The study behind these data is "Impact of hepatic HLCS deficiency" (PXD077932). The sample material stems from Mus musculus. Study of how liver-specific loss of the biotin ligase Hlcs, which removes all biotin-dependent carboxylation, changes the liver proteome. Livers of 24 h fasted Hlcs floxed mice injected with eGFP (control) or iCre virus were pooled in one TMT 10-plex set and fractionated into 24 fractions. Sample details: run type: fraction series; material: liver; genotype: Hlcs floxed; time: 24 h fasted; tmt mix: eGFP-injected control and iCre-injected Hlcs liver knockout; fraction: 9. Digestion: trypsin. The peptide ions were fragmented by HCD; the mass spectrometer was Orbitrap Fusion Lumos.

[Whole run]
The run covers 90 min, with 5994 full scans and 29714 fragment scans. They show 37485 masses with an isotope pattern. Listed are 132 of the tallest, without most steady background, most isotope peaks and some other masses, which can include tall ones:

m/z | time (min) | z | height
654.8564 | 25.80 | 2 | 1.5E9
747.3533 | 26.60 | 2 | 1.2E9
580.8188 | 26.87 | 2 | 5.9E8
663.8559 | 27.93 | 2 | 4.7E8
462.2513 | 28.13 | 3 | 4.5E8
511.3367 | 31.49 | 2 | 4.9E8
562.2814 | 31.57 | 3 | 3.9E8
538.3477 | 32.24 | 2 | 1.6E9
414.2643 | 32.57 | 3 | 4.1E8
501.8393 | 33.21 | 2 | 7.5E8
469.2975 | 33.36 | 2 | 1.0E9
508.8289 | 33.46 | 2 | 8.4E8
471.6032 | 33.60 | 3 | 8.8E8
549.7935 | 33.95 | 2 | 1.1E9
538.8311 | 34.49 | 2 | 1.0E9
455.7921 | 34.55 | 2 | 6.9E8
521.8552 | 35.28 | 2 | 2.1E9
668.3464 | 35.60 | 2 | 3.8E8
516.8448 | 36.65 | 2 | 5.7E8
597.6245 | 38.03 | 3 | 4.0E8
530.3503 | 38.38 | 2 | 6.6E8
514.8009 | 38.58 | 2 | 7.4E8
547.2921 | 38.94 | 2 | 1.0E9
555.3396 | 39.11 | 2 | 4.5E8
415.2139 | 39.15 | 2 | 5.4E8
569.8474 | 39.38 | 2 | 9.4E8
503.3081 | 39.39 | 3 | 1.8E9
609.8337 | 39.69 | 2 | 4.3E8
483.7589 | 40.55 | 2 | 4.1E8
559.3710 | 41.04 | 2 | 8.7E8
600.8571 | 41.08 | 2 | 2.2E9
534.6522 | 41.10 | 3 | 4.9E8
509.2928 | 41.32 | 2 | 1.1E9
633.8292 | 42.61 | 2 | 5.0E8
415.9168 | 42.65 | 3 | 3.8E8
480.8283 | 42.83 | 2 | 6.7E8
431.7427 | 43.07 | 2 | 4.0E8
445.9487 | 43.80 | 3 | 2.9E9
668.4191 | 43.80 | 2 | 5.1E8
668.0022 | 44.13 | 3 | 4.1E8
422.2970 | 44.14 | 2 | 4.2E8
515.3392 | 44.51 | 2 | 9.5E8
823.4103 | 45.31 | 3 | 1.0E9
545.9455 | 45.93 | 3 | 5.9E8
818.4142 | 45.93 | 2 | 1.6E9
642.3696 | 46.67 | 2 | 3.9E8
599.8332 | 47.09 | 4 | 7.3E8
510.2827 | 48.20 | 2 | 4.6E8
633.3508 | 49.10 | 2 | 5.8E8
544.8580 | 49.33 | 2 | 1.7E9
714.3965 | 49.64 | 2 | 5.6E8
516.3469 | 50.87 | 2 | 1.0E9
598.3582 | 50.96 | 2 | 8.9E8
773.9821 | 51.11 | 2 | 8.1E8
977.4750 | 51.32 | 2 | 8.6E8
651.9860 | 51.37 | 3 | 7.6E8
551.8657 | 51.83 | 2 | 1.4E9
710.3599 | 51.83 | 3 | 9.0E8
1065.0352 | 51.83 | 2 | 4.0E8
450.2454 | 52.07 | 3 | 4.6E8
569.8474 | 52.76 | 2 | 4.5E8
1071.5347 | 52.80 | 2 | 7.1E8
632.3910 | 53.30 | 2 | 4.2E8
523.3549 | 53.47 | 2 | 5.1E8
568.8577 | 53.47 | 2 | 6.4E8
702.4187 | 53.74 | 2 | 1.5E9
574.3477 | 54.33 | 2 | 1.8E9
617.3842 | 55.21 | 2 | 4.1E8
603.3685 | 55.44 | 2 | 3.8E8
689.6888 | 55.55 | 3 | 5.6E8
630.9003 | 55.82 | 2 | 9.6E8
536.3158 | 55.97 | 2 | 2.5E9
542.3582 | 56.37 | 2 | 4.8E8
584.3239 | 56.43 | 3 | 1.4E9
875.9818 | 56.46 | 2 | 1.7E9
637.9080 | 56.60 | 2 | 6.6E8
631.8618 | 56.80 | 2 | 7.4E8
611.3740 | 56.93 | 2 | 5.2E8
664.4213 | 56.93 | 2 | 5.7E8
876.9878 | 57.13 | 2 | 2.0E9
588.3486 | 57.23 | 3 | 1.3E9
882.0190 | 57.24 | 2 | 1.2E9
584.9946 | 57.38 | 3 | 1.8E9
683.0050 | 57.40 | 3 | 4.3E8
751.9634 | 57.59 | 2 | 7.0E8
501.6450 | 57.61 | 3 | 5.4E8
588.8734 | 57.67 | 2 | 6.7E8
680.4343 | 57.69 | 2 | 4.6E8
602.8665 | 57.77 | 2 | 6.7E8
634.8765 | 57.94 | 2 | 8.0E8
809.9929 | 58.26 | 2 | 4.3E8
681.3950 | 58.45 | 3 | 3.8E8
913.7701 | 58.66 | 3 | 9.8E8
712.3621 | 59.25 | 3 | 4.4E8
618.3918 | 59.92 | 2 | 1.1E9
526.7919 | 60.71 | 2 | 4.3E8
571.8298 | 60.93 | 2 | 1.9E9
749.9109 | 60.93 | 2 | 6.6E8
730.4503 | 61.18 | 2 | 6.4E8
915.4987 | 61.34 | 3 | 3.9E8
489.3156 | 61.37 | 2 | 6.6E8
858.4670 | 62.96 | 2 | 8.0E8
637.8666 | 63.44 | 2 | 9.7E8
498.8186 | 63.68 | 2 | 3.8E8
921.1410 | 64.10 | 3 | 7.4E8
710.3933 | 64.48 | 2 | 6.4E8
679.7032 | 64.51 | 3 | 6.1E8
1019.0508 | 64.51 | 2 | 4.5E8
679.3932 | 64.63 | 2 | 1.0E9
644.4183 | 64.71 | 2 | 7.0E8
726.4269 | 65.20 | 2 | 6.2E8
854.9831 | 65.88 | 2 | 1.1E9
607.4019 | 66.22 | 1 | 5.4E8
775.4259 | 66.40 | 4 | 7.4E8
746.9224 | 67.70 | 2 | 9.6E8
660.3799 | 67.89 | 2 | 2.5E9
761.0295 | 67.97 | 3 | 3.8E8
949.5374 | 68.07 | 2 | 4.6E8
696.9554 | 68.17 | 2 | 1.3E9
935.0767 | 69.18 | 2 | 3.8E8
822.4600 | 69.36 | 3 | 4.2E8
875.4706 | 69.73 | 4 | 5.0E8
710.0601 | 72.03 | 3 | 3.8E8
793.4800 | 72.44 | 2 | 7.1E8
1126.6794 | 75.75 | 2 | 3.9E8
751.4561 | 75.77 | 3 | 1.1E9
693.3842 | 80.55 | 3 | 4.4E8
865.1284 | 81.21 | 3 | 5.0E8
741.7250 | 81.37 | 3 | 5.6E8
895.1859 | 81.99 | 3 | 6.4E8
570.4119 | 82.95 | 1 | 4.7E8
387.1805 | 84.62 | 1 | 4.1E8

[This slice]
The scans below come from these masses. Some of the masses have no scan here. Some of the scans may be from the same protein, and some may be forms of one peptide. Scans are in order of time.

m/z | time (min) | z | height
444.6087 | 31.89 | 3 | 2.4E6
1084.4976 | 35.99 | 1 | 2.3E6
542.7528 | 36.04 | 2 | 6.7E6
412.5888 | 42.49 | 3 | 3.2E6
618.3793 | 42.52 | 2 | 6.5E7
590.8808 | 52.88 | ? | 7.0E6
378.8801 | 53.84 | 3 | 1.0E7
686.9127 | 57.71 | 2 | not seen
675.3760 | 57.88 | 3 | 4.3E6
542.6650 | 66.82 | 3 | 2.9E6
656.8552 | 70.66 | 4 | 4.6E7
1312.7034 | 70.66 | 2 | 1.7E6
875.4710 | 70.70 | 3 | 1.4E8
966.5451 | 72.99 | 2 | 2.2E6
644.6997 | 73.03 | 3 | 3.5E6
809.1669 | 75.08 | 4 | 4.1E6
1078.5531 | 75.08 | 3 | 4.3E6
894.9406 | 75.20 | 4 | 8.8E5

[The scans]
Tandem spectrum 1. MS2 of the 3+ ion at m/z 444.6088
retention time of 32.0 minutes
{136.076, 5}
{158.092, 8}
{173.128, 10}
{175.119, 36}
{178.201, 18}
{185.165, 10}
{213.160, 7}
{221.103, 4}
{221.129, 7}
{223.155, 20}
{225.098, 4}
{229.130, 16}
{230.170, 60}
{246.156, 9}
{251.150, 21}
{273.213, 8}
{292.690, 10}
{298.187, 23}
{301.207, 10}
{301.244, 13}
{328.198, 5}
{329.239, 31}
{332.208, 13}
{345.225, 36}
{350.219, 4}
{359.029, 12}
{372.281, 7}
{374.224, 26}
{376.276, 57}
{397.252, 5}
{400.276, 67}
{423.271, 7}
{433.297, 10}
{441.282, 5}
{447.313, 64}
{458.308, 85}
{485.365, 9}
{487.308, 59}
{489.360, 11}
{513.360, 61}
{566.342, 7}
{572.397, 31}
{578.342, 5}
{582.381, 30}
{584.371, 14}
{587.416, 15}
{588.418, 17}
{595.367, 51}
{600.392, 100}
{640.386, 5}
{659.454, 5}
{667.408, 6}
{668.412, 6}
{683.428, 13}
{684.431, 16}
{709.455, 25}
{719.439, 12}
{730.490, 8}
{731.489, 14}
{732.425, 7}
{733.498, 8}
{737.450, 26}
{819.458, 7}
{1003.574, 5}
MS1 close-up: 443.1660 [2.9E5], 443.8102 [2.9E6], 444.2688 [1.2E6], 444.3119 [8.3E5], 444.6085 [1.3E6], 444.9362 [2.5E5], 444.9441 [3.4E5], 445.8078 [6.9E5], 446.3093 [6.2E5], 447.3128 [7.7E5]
Sequences that fit:
* [+229.1629]-VALSHHLVAR (99%)
Protein: Clustered mitochondria protein homolog (Cluh, Q5SW19)
Annotated peaks:
{136.076, 5} (?)
{158.092, 8} (y1-NH3)
{173.128, 10} (?)
{175.119, 36} (y1)
{178.201, 18} (?)
{185.165, 10} (int LV-CO)
{213.160, 7} (int LV)
{221.103, 4} (?)
{221.129, 7} (?)
{223.155, 20} (int HL-CO)
{225.098, 4} (int SH)
{229.130, 16} (y2-NH3)
{230.170, 60} (tag ion)
{246.156, 9} (y2)
{251.150, 21} (int HL)
{273.213, 8} (?)
{292.690, 10} (?)
{298.187, 23} (y5++)
{301.207, 10} (?)
{301.244, 13} (a1)
{328.198, 5} (y3-NH3)
{329.239, 31} (b1)
{332.208, 13} (?)
{345.225, 36} (y3)
{350.219, 4} (int HLV)
{359.029, 12} (?)
{372.281, 7} (a2)
{374.224, 26} (?)
{376.276, 57} (?)
{397.252, 5} (?)
{400.276, 67} (b2)
{423.271, 7} (?)
{433.297, 10} (?)
{441.282, 5} (y4-NH3)
{447.313, 64} (?)
{458.308, 85} (y4)
{485.365, 9} (a3)
{487.308, 59} (?)
{489.360, 11} (?)
{513.360, 61} (b3)
{566.342, 7} (?)
{572.397, 31} (a4)
{578.342, 5} (y5-NH3)
{582.381, 30} (b4-H2O)
{584.371, 14} (?)
{587.416, 15} (?)
{588.418, 17} (?)
{595.367, 51} (y5)
{600.392, 100} (b4)
{640.386, 5} (?)
{659.454, 5} (?)
{667.408, 6} (?)
{668.412, 6} (?)
{683.428, 13} (?)
{684.431, 16} (?)
{709.455, 25} (a5)
{719.439, 12} (b5-H2O)
{730.490, 8} (?)
{731.489, 14} (?)
{732.425, 7} (y6)
{733.498, 8} (?)
{737.450, 26} (b5)
{819.458, 7} (y7)
{1003.574, 5} (y9)

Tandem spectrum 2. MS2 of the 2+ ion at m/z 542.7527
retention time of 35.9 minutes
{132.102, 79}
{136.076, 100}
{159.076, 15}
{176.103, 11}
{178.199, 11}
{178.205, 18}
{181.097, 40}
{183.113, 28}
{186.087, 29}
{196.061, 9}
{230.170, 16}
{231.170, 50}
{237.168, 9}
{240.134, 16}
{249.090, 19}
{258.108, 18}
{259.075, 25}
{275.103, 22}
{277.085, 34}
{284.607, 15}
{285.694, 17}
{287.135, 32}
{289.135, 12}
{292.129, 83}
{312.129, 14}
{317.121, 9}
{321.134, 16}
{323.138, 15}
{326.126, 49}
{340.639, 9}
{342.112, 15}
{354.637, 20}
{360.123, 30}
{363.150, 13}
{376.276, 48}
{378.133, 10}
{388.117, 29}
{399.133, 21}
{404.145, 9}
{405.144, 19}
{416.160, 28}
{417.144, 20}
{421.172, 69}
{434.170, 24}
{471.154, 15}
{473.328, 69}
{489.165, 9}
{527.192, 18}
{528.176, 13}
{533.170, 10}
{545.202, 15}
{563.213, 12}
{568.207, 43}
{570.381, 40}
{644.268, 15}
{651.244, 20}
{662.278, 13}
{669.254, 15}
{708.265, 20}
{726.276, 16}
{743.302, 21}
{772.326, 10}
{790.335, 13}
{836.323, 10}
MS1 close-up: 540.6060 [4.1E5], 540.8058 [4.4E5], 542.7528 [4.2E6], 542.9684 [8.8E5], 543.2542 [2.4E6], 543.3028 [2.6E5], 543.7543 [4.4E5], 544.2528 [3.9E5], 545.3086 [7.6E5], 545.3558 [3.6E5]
Sequences that fit:
* YQEM[+15.9949]TGQVL (99%)
Protein: Thyroid hormone-inducible hepatic protein (Thrsp, Q62264)
Annotated peaks:
{132.102, 79} (y1)
{136.076, 100} (imm. Y)
{159.076, 15} (?)
{176.103, 11} (?)
{178.199, 11} (?)
{178.205, 18} (?)
{181.097, 40} (?)
{183.113, 28} (?)
{186.087, 29} (?)
{196.061, 9} (?)
{230.170, 16} (?)
{231.170, 50} (y2)
{237.168, 9} (?)
{240.134, 16} (?)
{249.090, 19} (?)
{258.108, 18} (?)
{259.075, 25} (?)
{275.103, 22} (b2-NH3)
{277.085, 34} (?)
{284.607, 15} (?)
{285.694, 17} (?)
{287.135, 32} (int TGQ)
{289.135, 12} (?)
{292.129, 83} (b2)
{312.129, 14} (?)
{317.121, 9} (?)
{321.134, 16} (?)
{323.138, 15} (?)
{326.126, 49} (?)
{340.639, 9} (?)
{342.112, 15} (?)
{354.637, 20} (?)
{360.123, 30} (int EM[+15.9949]T-H2O)
{363.150, 13} (?)
{376.276, 48} (?)
{378.133, 10} (int EM[+15.9949]T)
{388.117, 29} (?)
{399.133, 21} (?)
{404.145, 9} (b3-NH3)
{405.144, 19} (int QEM[+15.9949])
{416.160, 28} (?)
{417.144, 20} (?)
{421.172, 69} (b3)
{434.170, 24} (int M[+15.9949]TGQ)
{471.154, 15} (?)
{473.328, 69} (?)
{489.165, 9} (?)
{527.192, 18} (?)
{528.176, 13} (?)
{533.170, 10} (?)
{545.202, 15} (?)
{563.213, 12} (?)
{568.207, 43} (b4)
{570.381, 40} (?)
{644.268, 15} (?)
{651.244, 20} (b5-H2O)
{662.278, 13} (b6-CH4SO)
{669.254, 15} (b5)
{708.265, 20} (b6-H2O)
{726.276, 16} (b6)
{743.302, 21} (?)
{772.326, 10} (?)
{790.335, 13} (b7-CH4SO)
{836.323, 10} (b7-H2O)

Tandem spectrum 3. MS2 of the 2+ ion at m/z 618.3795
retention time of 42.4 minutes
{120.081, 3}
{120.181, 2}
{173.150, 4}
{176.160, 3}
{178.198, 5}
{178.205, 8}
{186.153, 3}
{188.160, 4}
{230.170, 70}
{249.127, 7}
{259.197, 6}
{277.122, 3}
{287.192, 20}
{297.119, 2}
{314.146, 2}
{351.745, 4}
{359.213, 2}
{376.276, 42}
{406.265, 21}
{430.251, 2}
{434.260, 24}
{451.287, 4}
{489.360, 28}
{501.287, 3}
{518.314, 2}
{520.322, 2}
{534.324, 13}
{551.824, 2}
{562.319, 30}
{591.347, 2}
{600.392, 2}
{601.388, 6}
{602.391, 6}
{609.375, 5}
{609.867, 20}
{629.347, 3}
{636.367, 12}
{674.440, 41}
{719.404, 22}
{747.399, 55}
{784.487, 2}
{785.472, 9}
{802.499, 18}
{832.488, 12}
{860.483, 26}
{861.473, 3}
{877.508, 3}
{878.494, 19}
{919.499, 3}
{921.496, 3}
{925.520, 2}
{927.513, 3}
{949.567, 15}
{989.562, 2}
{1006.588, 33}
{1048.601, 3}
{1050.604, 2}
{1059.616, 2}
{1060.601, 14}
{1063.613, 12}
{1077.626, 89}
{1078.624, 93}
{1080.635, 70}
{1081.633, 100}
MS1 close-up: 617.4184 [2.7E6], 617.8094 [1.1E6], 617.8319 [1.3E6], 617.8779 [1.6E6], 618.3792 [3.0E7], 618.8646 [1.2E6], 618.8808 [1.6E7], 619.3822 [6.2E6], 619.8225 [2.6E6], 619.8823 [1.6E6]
Sequences that fit:
* [+229.1629]-GFQGQLK[+229.1629] (95%)
Protein: 5-oxoprolinase (Oplah, Q8K010)
Annotated peaks:
{120.081, 3} (imm. F)
{120.181, 2} (?)
{173.150, 4} (?)
{176.160, 3} (?)
{178.198, 5} (?)
{178.205, 8} (?)
{186.153, 3} (?)
{188.160, 4} (?)
{230.170, 70} (tag ion)
{249.127, 7} (?)
{259.197, 6} (a1)
{277.122, 3} (?)
{287.192, 20} (b1)
{297.119, 2} (?)
{314.146, 2} (int QGQ)
{351.745, 4} (?)
{359.213, 2} (?)
{376.276, 42} (y1)
{406.265, 21} (a2)
{430.251, 2} (?)
{434.260, 24} (b2)
{451.287, 4} (?)
{489.360, 28} (y2)
{501.287, 3} (?)
{518.314, 2} (?)
{520.322, 2} (?)
{534.324, 13} (a3)
{551.824, 2} (?)
{562.319, 30} (b3)
{591.347, 2} (?)
{600.392, 2} (y3-NH3)
{601.388, 6} (?)
{602.391, 6} (?)
{609.375, 5} (p-H2O++)
{609.867, 20} (p-NH3++)
{629.347, 3} (?)
{636.367, 12} (?)
{674.440, 41} (y4)
{719.404, 22} (a5)
{747.399, 55} (b5)
{784.487, 2} (?)
{785.472, 9} (y5-NH3)
{802.499, 18} (y5)
{832.488, 12} (a6)
{860.483, 26} (b6)
{861.473, 3} (?)
{877.508, 3} (?)
{878.494, 19} (?)
{919.499, 3} (?)
{921.496, 3} (?)
{925.520, 2} (?)
{927.513, 3} (?)
{949.567, 15} (y6)
{989.562, 2} (?)
{1006.588, 33} (?)
{1048.601, 3} (?)
{1050.604, 2} (?)
{1059.616, 2} (?)
{1060.601, 14} (?)
{1063.613, 12} (?)
{1077.626, 89} (?)
{1078.624, 93} (?)
{1080.635, 70} (?)
{1081.633, 100} (?)

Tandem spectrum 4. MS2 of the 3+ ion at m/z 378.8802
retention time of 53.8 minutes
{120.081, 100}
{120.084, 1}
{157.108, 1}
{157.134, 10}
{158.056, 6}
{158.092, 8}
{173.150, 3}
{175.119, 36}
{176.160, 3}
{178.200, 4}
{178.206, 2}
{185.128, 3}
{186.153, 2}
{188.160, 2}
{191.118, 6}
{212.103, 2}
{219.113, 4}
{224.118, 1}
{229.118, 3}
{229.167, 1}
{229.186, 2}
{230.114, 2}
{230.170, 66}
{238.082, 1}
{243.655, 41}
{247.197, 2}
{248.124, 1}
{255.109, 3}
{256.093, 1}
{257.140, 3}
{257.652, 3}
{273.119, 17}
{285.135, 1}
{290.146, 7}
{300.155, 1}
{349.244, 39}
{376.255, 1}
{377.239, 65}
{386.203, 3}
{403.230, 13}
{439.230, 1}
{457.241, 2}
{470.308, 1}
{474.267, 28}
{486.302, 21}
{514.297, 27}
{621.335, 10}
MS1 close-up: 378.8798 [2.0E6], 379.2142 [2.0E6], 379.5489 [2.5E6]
Sequences that fit:
* [+229.1629]-FHFAIDR (99%)
Protein: 5-oxoprolinase (Oplah, Q8K010)
Annotated peaks:
{120.081, 100} (imm. F)
{120.084, 1} (?)
{157.108, 1} (y1-H2O)
{157.134, 10} (int AI-CO)
{158.056, 6} (?)
{158.092, 8} (y1-NH3)
{173.150, 3} (?)
{175.119, 36} (y1)
{176.160, 3} (?)
{178.200, 4} (?)
{178.206, 2} (?)
{185.128, 3} (int AI)
{186.153, 2} (?)
{188.160, 2} (?)
{191.118, 6} (int FA-CO)
{212.103, 2} (?)
{219.113, 4} (int FA)
{224.118, 1} (?)
{229.118, 3} (int ID)
{229.167, 1} (?)
{229.186, 2} (?)
{230.114, 2} (?)
{230.170, 66} (tag ion)
{238.082, 1} (?)
{243.655, 41} (?)
{247.197, 2} (?)
{248.124, 1} (?)
{255.109, 3} (?)
{256.093, 1} (?)
{257.140, 3} (int HF-CO)
{257.652, 3} (b2++)
{273.119, 17} (y2-NH3)
{285.135, 1} (int HF)
{290.146, 7} (y2)
{300.155, 1} (int AID)
{349.244, 39} (a1)
{376.255, 1} (?)
{377.239, 65} (b1)
{386.203, 3} (y3-NH3)
{403.230, 13} (y3)
{439.230, 1} (?)
{457.241, 2} (y4-NH3)
{470.308, 1} (?)
{474.267, 28} (y4)
{486.302, 21} (a2)
{514.297, 27} (b2)
{621.335, 10} (y5)

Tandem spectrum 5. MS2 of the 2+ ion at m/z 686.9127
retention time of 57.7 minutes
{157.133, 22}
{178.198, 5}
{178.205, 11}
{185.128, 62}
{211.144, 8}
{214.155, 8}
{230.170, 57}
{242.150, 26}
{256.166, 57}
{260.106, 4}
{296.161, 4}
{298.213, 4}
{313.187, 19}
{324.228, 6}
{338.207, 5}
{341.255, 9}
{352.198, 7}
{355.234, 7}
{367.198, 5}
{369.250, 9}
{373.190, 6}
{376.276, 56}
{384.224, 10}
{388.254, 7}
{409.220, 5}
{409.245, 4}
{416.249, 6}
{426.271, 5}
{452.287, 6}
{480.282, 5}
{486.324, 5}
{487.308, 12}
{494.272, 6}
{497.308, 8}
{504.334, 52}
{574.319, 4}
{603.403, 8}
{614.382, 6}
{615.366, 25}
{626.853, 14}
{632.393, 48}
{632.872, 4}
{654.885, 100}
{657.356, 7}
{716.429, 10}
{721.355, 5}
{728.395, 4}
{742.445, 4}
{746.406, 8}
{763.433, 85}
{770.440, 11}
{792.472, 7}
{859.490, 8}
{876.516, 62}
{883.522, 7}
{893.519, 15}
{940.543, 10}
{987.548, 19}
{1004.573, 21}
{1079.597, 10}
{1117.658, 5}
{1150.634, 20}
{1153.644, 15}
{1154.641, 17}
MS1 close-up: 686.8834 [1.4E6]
Sequences that fit:
* LAALQLMQQK[+229.1629] (99%)
Protein: Clustered mitochondria protein homolog (Cluh, Q5SW19)
Annotated peaks:
{157.133, 22} (a2)
{178.198, 5} (?)
{178.205, 11} (?)
{185.128, 62} (b2)
{211.144, 8} (?)
{214.155, 8} (int LQ-CO)
{230.170, 57} (tag ion)
{242.150, 26} (int LQ)
{256.166, 57} (b3)
{260.106, 4} (int MQ)
{296.161, 4} (?)
{298.213, 4} (?)
{313.187, 19} (int ALQ)
{324.228, 6} (?)
{338.207, 5} (?)
{341.255, 9} (a4)
{352.198, 7} (?)
{355.234, 7} (int LQL)
{367.198, 5} (?)
{369.250, 9} (b4)
{373.190, 6} (int QLM)
{376.276, 56} (y1)
{384.224, 10} (int AALQ)
{388.254, 7} (?)
{409.220, 5} (?)
{409.245, 4} (?)
{416.249, 6} (?)
{426.271, 5} (int ALQL)
{452.287, 6} (?)
{480.282, 5} (b5-NH3)
{486.324, 5} (y2-H2O)
{487.308, 12} (y2-NH3)
{494.272, 6} (?)
{497.308, 8} (b5)
{504.334, 52} (y2)
{574.319, 4} (?)
{603.403, 8} (?)
{614.382, 6} (y3-H2O)
{615.366, 25} (y3-NH3)
{626.853, 14} (?)
{632.393, 48} (y3)
{632.872, 4} (?)
{654.885, 100} (?)
{657.356, 7} (?)
{716.429, 10} (?)
{721.355, 5} (?)
{728.395, 4} (?)
{742.445, 4} (?)
{746.406, 8} (y4-NH3)
{763.433, 85} (y4)
{770.440, 11} (?)
{792.472, 7} (?)
{859.490, 8} (y5-NH3)
{876.516, 62} (y5)
{883.522, 7} (?)
{893.519, 15} (?)
{940.543, 10} (?)
{987.548, 19} (y6-NH3)
{1004.573, 21} (y6)
{1079.597, 10} (?)
{1117.658, 5} (y7)
{1150.634, 20} (?)
{1153.644, 15} (?)
{1154.641, 17} (?)

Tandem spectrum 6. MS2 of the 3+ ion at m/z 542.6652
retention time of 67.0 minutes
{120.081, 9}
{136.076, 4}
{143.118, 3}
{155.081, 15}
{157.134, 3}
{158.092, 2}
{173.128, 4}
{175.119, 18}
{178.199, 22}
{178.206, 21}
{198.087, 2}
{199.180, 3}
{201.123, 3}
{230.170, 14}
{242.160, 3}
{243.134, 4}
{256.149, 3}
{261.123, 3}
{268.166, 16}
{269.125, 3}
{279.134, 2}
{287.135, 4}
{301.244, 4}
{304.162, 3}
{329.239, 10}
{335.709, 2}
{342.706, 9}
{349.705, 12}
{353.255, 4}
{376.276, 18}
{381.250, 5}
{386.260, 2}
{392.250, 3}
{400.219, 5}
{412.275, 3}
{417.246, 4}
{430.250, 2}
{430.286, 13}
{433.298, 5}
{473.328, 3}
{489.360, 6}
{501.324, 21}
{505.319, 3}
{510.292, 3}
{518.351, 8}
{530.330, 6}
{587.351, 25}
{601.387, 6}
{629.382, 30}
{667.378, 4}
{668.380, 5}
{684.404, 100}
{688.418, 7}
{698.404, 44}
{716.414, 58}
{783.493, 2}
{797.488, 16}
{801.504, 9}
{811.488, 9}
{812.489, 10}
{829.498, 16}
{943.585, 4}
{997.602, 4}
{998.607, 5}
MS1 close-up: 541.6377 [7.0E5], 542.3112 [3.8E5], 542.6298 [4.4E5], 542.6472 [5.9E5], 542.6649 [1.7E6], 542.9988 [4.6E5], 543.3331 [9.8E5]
Sequences that fit:
* [+229.1629]-VTAQSIIPGILER (99%)
Protein: Clustered mitochondria protein homolog (Cluh, Q5SW19)
Annotated peaks:
{120.081, 9} (?)
{136.076, 4} (?)
{143.118, 3} (?)
{155.081, 15} (int PG)
{157.134, 3} (?)
{158.092, 2} (y1-NH3)
{173.128, 4} (int SI-CO)
{175.119, 18} (y1)
{178.199, 22} (?)
{178.206, 21} (?)
{198.087, 2} (?)
{199.180, 3} (?)
{201.123, 3} (int SI)
{230.170, 14} (tag ion)
{242.160, 3} (?)
{243.134, 4} (int LE)
{256.149, 3} (?)
{261.123, 3} (?)
{268.166, 16} (int IPG)
{269.125, 3} (?)
{279.134, 2} (?)
{287.135, 4} (y2-NH3)
{301.244, 4} (a1)
{304.162, 3} (y2)
{329.239, 10} (b1)
{335.709, 2} (?)
{342.706, 9} (y6++)
{349.705, 12} (?)
{353.255, 4} (?)
{376.276, 18} (?)
{381.250, 5} (int IIPG)
{386.260, 2} (?)
{392.250, 3} (?)
{400.219, 5} (y3-NH3)
{412.275, 3} (b2-H2O)
{417.246, 4} (y3)
{430.250, 2} (?)
{430.286, 13} (b2)
{433.298, 5} (?)
{473.328, 3} (a3)
{489.360, 6} (?)
{501.324, 21} (b3)
{505.319, 3} (?)
{510.292, 3} (int PGILE)
{518.351, 8} (?)
{530.330, 6} (y4)
{587.351, 25} (y5)
{601.387, 6} (a4)
{629.382, 30} (b4)
{667.378, 4} (y6-NH3)
{668.380, 5} (?)
{684.404, 100} (y6)
{688.418, 7} (a5)
{698.404, 44} (b5-H2O)
{716.414, 58} (b5)
{783.493, 2} (?)
{797.488, 16} (y7)
{801.504, 9} (a6)
{811.488, 9} (b6-H2O)
{812.489, 10} (?)
{829.498, 16} (b6)
{943.585, 4} (?)
{997.602, 4} (y9)
{998.607, 5} (?)

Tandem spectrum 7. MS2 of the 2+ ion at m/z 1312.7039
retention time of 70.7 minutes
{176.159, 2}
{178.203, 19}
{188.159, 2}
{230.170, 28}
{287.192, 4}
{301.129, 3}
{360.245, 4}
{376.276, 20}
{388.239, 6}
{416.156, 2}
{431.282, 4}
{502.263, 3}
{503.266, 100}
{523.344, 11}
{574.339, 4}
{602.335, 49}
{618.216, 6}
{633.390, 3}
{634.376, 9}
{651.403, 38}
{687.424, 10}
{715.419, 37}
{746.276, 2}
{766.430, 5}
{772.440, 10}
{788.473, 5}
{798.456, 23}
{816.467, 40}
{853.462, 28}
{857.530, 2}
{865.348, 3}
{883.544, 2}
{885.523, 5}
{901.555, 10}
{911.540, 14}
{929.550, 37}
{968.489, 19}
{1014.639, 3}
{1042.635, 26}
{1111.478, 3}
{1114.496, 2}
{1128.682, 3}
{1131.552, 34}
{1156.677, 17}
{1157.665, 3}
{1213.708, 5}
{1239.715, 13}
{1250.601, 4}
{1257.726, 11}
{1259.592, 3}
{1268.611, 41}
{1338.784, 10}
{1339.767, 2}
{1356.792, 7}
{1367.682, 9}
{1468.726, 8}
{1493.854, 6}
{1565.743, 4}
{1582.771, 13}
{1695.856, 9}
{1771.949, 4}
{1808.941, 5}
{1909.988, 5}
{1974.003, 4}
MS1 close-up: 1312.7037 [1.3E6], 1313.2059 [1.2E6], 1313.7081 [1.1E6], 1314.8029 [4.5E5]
Sequences that fit:
* [+229.1629]-GTDVITLLNTVHYDSDQFK[+229.1629] (99%)
Protein: Cytochrome P450 2F2 (Cyp2f2, P33267)
Annotated peaks:
{176.159, 2} (?)
{178.203, 19} (?)
{188.159, 2} (?)
{230.170, 28} (tag ion)
{287.192, 4} (b1)
{301.129, 3} (int HY)
{360.245, 4} (a2)
{376.276, 20} (y1)
{388.239, 6} (b2)
{416.156, 2} (int HYD)
{431.282, 4} (?)
{502.263, 3} (?)
{503.266, 100} (b3)
{523.344, 11} (y2)
{574.339, 4} (a4)
{602.335, 49} (b4)
{618.216, 6} (?)
{633.390, 3} (y3-H2O)
{634.376, 9} (y3-NH3)
{651.403, 38} (y3)
{687.424, 10} (a5)
{715.419, 37} (b5)
{746.276, 2} (?)
{766.430, 5} (y4)
{772.440, 10} (?)
{788.473, 5} (a6)
{798.456, 23} (b6-H2O)
{816.467, 40} (b6)
{853.462, 28} (y5)
{857.530, 2} (?)
{865.348, 3} (?)
{883.544, 2} (?)
{885.523, 5} (?)
{901.555, 10} (a7)
{911.540, 14} (b7-H2O)
{929.550, 37} (b7)
{968.489, 19} (y6)
{1014.639, 3} (a8)
{1042.635, 26} (b8)
{1111.478, 3} (?)
{1114.496, 2} (?)
{1128.682, 3} (a9)
{1131.552, 34} (y7)
{1156.677, 17} (b9)
{1157.665, 3} (?)
{1213.708, 5} (?)
{1239.715, 13} (b10-H2O)
{1250.601, 4} (y8-H2O)
{1257.726, 11} (b10)
{1259.592, 3} (?)
{1268.611, 41} (y8)
{1338.784, 10} (b11-H2O)
{1339.767, 2} (b11-NH3)
{1356.792, 7} (b11)
{1367.682, 9} (y9)
{1468.726, 8} (y10)
{1493.854, 6} (b12)
{1565.743, 4} (y11-NH3)
{1582.771, 13} (y11)
{1695.856, 9} (y12)
{1771.949, 4} (b14)
{1808.941, 5} (y13)
{1909.988, 5} (y14)
{1974.003, 4} (b16)

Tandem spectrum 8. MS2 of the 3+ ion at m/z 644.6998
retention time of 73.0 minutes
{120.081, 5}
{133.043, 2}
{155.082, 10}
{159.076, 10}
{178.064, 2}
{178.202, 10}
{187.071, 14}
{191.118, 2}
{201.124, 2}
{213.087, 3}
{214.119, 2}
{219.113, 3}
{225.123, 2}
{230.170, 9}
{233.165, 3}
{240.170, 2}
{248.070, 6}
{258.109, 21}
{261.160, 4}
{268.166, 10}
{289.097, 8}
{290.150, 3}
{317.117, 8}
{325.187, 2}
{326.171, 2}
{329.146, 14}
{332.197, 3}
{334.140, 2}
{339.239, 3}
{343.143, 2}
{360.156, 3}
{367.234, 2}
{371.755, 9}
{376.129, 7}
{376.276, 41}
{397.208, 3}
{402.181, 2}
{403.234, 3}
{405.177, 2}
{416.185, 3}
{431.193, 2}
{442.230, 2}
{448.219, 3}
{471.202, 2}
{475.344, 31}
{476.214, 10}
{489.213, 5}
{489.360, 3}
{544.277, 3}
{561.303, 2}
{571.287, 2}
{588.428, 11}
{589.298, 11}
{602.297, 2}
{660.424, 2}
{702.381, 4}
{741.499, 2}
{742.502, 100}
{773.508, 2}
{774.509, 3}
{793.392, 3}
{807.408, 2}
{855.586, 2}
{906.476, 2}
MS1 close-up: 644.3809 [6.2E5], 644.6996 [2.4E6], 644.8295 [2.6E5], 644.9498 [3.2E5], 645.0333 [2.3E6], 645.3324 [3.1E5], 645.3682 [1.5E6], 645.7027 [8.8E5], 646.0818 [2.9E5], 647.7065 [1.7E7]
Sequences that fit:
* DAAAFLLSC[+57.0215]QIPGLVK[+229.1629] (99%)
Protein: Clustered mitochondria protein homolog (Cluh, Q5SW19)
Annotated peaks:
{120.081, 5} (imm. F)
{133.043, 2} (imm. C(cam))
{155.082, 10} (int PG)
{159.076, 10} (a2)
{178.064, 2} (?)
{178.202, 10} (?)
{187.071, 14} (b2)
{191.118, 2} (int AF-CO)
{201.124, 2} (int LS)
{213.087, 3} (?)
{214.119, 2} (int AAA)
{219.113, 3} (int AF)
{225.123, 2} (?)
{230.170, 9} (tag ion)
{233.165, 3} (int FL-CO)
{240.170, 2} (?)
{248.070, 6} (int SC[+57.0215])
{258.109, 21} (b3)
{261.160, 4} (int FL)
{268.166, 10} (int IPG)
{289.097, 8} (int C[+57.0215]Q)
{290.150, 3} (int AAF)
{317.117, 8} (?)
{325.187, 2} (?)
{326.171, 2} (?)
{329.146, 14} (b4)
{332.197, 3} (int AFL)
{334.140, 2} (?)
{339.239, 3} (?)
{343.143, 2} (?)
{360.156, 3} (?)
{367.234, 2} (int PGLV)
{371.755, 9} (y5++)
{376.129, 7} (int SC[+57.0215]Q)
{376.276, 41} (y1)
{397.208, 3} (?)
{402.181, 2} (int C[+57.0215]QI)
{403.234, 3} (int AAFL)
{405.177, 2} (?)
{416.185, 3} (?)
{431.193, 2} (?)
{442.230, 2} (?)
{448.219, 3} (a5)
{471.202, 2} (?)
{475.344, 31} (y2)
{476.214, 10} (b5)
{489.213, 5} (int LSC[+57.0215]Q)
{489.360, 3} (?)
{544.277, 3} (?)
{561.303, 2} (a6)
{571.287, 2} (b6-H2O)
{588.428, 11} (y3)
{589.298, 11} (b6)
{602.297, 2} (?)
{660.424, 2} (?)
{702.381, 4} (b7)
{741.499, 2} (?)
{742.502, 100} (y5)
{773.508, 2} (?)
{774.509, 3} (?)
{793.392, 3} (?)
{807.408, 2} (?)
{855.586, 2} (y6)
{906.476, 2} (?)

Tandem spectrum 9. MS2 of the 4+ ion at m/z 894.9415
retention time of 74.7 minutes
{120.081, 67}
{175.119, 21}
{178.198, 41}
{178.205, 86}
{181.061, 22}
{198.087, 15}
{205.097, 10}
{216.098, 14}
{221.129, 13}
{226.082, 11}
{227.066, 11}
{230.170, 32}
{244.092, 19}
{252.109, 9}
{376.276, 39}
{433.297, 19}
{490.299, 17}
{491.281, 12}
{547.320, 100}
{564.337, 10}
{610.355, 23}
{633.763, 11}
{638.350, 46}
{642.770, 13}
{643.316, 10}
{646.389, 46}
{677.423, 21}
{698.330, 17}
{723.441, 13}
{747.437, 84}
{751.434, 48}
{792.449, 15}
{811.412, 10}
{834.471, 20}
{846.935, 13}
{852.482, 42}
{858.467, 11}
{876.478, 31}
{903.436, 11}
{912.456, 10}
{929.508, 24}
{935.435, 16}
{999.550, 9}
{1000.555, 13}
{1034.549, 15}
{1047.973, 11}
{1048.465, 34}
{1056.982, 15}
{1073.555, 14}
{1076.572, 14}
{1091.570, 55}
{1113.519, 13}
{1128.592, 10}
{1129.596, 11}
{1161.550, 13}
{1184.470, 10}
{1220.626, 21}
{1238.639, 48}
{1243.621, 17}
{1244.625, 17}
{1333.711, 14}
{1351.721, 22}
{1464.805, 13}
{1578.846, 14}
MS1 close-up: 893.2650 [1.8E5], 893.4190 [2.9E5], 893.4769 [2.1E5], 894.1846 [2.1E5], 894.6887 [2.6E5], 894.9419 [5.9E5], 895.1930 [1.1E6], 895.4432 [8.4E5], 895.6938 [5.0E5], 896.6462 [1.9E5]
Sequences that fit:
* QDPLSHFNM[+15.9949]DTLLMTTHNLLFGGTETVGTTLR (60%)
* QDPLSHFNMDTLLM[+15.9949]TTHNLLFGGTETVGTTLR (20%)
Same sequence; the site is what is uncertain.
Protein: Cytochrome P450 2F2 (Cyp2f2, P33267)
Annotated peaks for the first candidate:
{120.081, 67} (imm. F)
{175.119, 21} (y1)
{178.198, 41} (?)
{178.205, 86} (?)
{181.061, 22} (?)
{198.087, 15} (?)
{205.097, 10} (int FG)
{216.098, 14} (a2)
{221.129, 13} (?)
{226.082, 11} (b2-H2O)
{227.066, 11} (b2-NH3)
{230.170, 32} (?)
{244.092, 19} (b2)
{252.109, 9} (int HN)
{376.276, 39} (?)
{433.297, 19} (?)
{490.299, 17} (y4)
{491.281, 12} (?)
{547.320, 100} (y5)
{564.337, 10} (?)
{610.355, 23} (?)
{633.763, 11} (?)
{638.350, 46} (?)
{642.770, 13} (b11-H2O++)
{643.316, 10} (?)
{646.389, 46} (y6)
{677.423, 21} (?)
{698.330, 17} (?)
{723.441, 13} (?)
{747.437, 84} (y7)
{751.434, 48} (?)
{792.449, 15} (?)
{811.412, 10} (?)
{834.471, 20} (?)
{846.935, 13} (?)
{852.482, 42} (?)
{858.467, 11} (?)
{876.478, 31} (y8)
{903.436, 11} (?)
{912.456, 10} (?)
{929.508, 24} (?)
{935.435, 16} (?)
{999.550, 9} (?)
{1000.555, 13} (?)
{1034.549, 15} (y10)
{1047.973, 11} (b18-H2O++)
{1048.465, 34} (b18-NH3++)
{1056.982, 15} (b18++)
{1073.555, 14} (y11-H2O)
{1076.572, 14} (?)
{1091.570, 55} (y11)
{1113.519, 13} (b19++)
{1128.592, 10} (?)
{1129.596, 11} (y21-NH3++)
{1161.550, 13} (b20-NH3++)
{1184.470, 10} (b10-NH3)
{1220.626, 21} (y12-H2O)
{1238.639, 48} (y12)
{1243.621, 17} (?)
{1244.625, 17} (?)
{1333.711, 14} (y13-H2O)
{1351.721, 22} (y13)
{1464.805, 13} (y14)
{1578.846, 14} (y15)

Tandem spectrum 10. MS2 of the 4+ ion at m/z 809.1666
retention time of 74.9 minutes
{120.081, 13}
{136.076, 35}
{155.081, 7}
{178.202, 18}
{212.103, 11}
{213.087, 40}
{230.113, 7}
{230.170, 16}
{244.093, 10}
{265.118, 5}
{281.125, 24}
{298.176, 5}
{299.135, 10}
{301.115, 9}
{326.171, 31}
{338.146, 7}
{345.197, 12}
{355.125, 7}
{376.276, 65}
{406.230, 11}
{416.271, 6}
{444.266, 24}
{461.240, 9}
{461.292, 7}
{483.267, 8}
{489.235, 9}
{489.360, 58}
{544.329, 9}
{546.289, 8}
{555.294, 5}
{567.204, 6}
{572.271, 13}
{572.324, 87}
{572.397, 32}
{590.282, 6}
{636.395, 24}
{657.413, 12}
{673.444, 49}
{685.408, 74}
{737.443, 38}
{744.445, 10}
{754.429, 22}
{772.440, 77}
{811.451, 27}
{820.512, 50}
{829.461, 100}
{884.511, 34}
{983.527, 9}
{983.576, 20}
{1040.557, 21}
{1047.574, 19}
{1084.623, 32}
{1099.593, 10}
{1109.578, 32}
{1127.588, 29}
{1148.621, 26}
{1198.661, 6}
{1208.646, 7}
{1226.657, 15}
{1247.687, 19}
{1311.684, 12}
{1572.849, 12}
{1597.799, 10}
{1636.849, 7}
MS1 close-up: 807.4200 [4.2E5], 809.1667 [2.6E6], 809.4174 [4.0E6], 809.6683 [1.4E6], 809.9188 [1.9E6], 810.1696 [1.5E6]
Sequences that fit:
* [+229.1629]-DVQLSGPGGSVQDGAPDLYTYFTM[+15.9949]LK[+229.1629] (99%)
Protein: Thyroid hormone-inducible hepatic protein (Thrsp, Q62264)
Annotated peaks:
{120.081, 13} (imm. F)
{136.076, 35} (imm. Y)
{155.081, 7} (int GP)
{178.202, 18} (?)
{212.103, 11} (int GPG)
{213.087, 40} (int PD)
{230.113, 7} (?)
{230.170, 16} (tag ion)
{244.093, 10} (int QD)
{265.118, 5} (int YT)
{281.125, 24} (?)
{298.176, 5} (?)
{299.135, 10} (int SGPG)
{301.115, 9} (int QDG)
{326.171, 31} (int PDL)
{338.146, 7} (?)
{345.197, 12} (b1)
{355.125, 7} (?)
{376.276, 65} (y1)
{406.230, 11} (?)
{416.271, 6} (a2)
{444.266, 24} (b2)
{461.240, 9} (?)
{461.292, 7} (?)
{483.267, 8} (?)
{489.235, 9} (int PDLY)
{489.360, 58} (y2)
{544.329, 9} (a3)
{546.289, 8} (?)
{555.294, 5} (b3-NH3)
{567.204, 6} (?)
{572.271, 13} (?)
{572.324, 87} (b3)
{572.397, 32} (y3-CH4SO)
{590.282, 6} (int PDLYT)
{636.395, 24} (y3)
{657.413, 12} (a4)
{673.444, 49} (y4-CH4SO)
{685.408, 74} (b4)
{737.443, 38} (y4)
{744.445, 10} (a5)
{754.429, 22} (b5-H2O)
{772.440, 77} (b5)
{811.451, 27} (b6-H2O)
{820.512, 50} (y5-CH4SO)
{829.461, 100} (b6)
{884.511, 34} (y5)
{983.527, 9} (b8)
{983.576, 20} (y6-CH4SO)
{1040.557, 21} (b9)
{1047.574, 19} (y6)
{1084.623, 32} (y7-CH4SO)
{1099.593, 10} (a10)
{1109.578, 32} (b10-H2O)
{1127.588, 29} (b10)
{1148.621, 26} (y7)
{1198.661, 6} (a11)
{1208.646, 7} (b11-H2O)
{1226.657, 15} (b11)
{1247.687, 19} (y8-CH4SO)
{1311.684, 12} (y8)
{1572.849, 12} (y11-CH4SO)
{1597.799, 10} (b15)
{1636.849, 7} (y11)

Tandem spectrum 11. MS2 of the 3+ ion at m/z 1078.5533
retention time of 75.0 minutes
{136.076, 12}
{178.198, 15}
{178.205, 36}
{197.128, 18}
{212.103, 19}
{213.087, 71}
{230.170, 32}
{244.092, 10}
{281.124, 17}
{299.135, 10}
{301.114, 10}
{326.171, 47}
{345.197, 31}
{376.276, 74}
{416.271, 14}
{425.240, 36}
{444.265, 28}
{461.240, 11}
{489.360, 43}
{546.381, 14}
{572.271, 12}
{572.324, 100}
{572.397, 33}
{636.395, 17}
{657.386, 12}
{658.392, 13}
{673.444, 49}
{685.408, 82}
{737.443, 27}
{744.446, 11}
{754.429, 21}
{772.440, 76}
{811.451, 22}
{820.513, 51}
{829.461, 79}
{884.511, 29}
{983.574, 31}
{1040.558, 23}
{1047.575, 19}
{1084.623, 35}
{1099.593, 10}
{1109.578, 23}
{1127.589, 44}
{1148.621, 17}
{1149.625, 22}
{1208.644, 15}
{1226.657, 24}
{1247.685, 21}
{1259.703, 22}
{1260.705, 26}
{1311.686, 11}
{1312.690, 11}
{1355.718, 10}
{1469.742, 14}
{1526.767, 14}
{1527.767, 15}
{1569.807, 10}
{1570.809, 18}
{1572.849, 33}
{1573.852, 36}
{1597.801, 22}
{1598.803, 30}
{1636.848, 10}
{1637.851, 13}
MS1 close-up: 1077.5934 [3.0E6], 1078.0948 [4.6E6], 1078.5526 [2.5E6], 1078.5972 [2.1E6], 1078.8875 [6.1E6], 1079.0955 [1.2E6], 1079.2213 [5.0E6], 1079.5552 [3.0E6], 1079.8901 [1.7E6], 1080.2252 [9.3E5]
The same neutral mass as scan 10, in a different charge state and at about the same time. Recurring here: that scan's y2, y3, y4, y5, y6, y7, y8 and y11.
Sequences that fit:
* [+229.1629]-DVQLSGPGGSVQDGAPDLYTYFTM[+15.9949]LK[+229.1629] (99%)
Protein: Thyroid hormone-inducible hepatic protein (Thrsp, Q62264)
Annotated peaks:
{136.076, 12} (imm. Y)
{178.198, 15} (?)
{178.205, 36} (?)
{197.128, 18} (?)
{212.103, 19} (int GPG)
{213.087, 71} (int PD)
{230.170, 32} (tag ion)
{244.092, 10} (int QD)
{281.124, 17} (?)
{299.135, 10} (int SGPG)
{301.114, 10} (int QDG)
{326.171, 47} (int PDL)
{345.197, 31} (b1)
{376.276, 74} (y1)
{416.271, 14} (a2)
{425.240, 36} (?)
{444.265, 28} (b2)
{461.240, 11} (?)
{489.360, 43} (y2)
{546.381, 14} (?)
{572.271, 12} (?)
{572.324, 100} (b3)
{572.397, 33} (y3-CH4SO)
{636.395, 17} (y3)
{657.386, 12} (?)
{658.392, 13} (?)
{673.444, 49} (y4-CH4SO)
{685.408, 82} (b4)
{737.443, 27} (y4)
{744.446, 11} (a5)
{754.429, 21} (b5-H2O)
{772.440, 76} (b5)
{811.451, 22} (b6-H2O)
{820.513, 51} (y5-CH4SO)
{829.461, 79} (b6)
{884.511, 29} (y5)
{983.574, 31} (y6-CH4SO)
{1040.558, 23} (b9)
{1047.575, 19} (y6)
{1084.623, 35} (y7-CH4SO)
{1099.593, 10} (a10)
{1109.578, 23} (b10-H2O)
{1127.589, 44} (b10)
{1148.621, 17} (y7)
{1149.625, 22} (y7 isotope)
{1208.644, 15} (b11-H2O)
{1226.657, 24} (b11)
{1247.685, 21} (y8-CH4SO)
{1259.703, 22} (?)
{1260.705, 26} (?)
{1311.686, 11} (y8)
{1312.690, 11} (y8 isotope)
{1355.718, 10} (?)
{1469.742, 14} (b13)
{1526.767, 14} (b14)
{1527.767, 15} (b14 isotope)
{1569.807, 10} (a15)
{1570.809, 18} (?)
{1572.849, 33} (y11-CH4SO)
{1573.852, 36} (y11-CH4SO isotope)
{1597.801, 22} (b15)
{1598.803, 30} (b15 isotope)
{1636.848, 10} (y11)
{1637.851, 13} (y11 isotope)

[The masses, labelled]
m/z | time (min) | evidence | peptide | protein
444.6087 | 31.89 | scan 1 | [+229.1629]-VALSHHLVAR | Cluh
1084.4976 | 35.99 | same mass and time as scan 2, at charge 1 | YQEM[+15.9949]TGQVL | Thrsp
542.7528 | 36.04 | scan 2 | YQEM[+15.9949]TGQVL | Thrsp
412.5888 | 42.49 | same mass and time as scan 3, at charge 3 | [+229.1629]-GFQGQLK[+229.1629] | Oplah
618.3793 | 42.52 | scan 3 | [+229.1629]-GFQGQLK[+229.1629] | Oplah
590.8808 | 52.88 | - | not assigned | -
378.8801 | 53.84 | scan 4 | [+229.1629]-FHFAIDR | Oplah
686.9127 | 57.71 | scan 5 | LAALQLMQQK[+229.1629] | Cluh
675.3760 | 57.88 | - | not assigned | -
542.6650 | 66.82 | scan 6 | [+229.1629]-VTAQSIIPGILER | Cluh
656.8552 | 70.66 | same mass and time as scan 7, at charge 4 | [+229.1629]-GTDVITLLNTVHYDSDQFK[+229.1629] | Cyp2f2
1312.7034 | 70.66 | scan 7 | [+229.1629]-GTDVITLLNTVHYDSDQFK[+229.1629] | Cyp2f2
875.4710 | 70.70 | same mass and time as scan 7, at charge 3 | [+229.1629]-GTDVITLLNTVHYDSDQFK[+229.1629] | Cyp2f2
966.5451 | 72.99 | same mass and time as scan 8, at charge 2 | DAAAFLLSC[+57.0215]QIPGLVK[+229.1629] | Cluh
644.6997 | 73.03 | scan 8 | DAAAFLLSC[+57.0215]QIPGLVK[+229.1629] | Cluh
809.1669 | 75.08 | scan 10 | [+229.1629]-DVQLSGPGGSVQDGAPDLYTYFTM[+15.9949]LK[+229.1629] | Thrsp
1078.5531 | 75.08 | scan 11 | [+229.1629]-DVQLSGPGGSVQDGAPDLYTYFTM[+15.9949]LK[+229.1629] | Thrsp
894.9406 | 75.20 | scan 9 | QDPLSHFNM[+15.9949]DTLLMTTHNLLFGGTETVGTTLR (site uncertain) | Cyp2f2

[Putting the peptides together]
- Scans 1, 5, 6 and 8: 4 peptides of Clustered mitochondria protein homolog (Cluh, Q5SW19). These scans cover residues 482-494, 623-632, 747-762 and 1147-1156 of its 1315 residues.
- Scans 2, 10 and 11: 2 peptides of Thyroid hormone-inducible hepatic protein (Thrsp, Q62264). These scans cover residues 39-64 and 142-150 of its 150 residues.
- Scans 3 and 4: 2 peptides of 5-oxoprolinase (Oplah, Q8K010). These scans cover residues 8-14 and 255-261 of its 1288 residues.
- Scans 7 and 9: 2 peptides of Cytochrome P450 2F2 (Cyp2f2, P33267). These scans cover residues 277-308 and 385-403 of its 491 residues.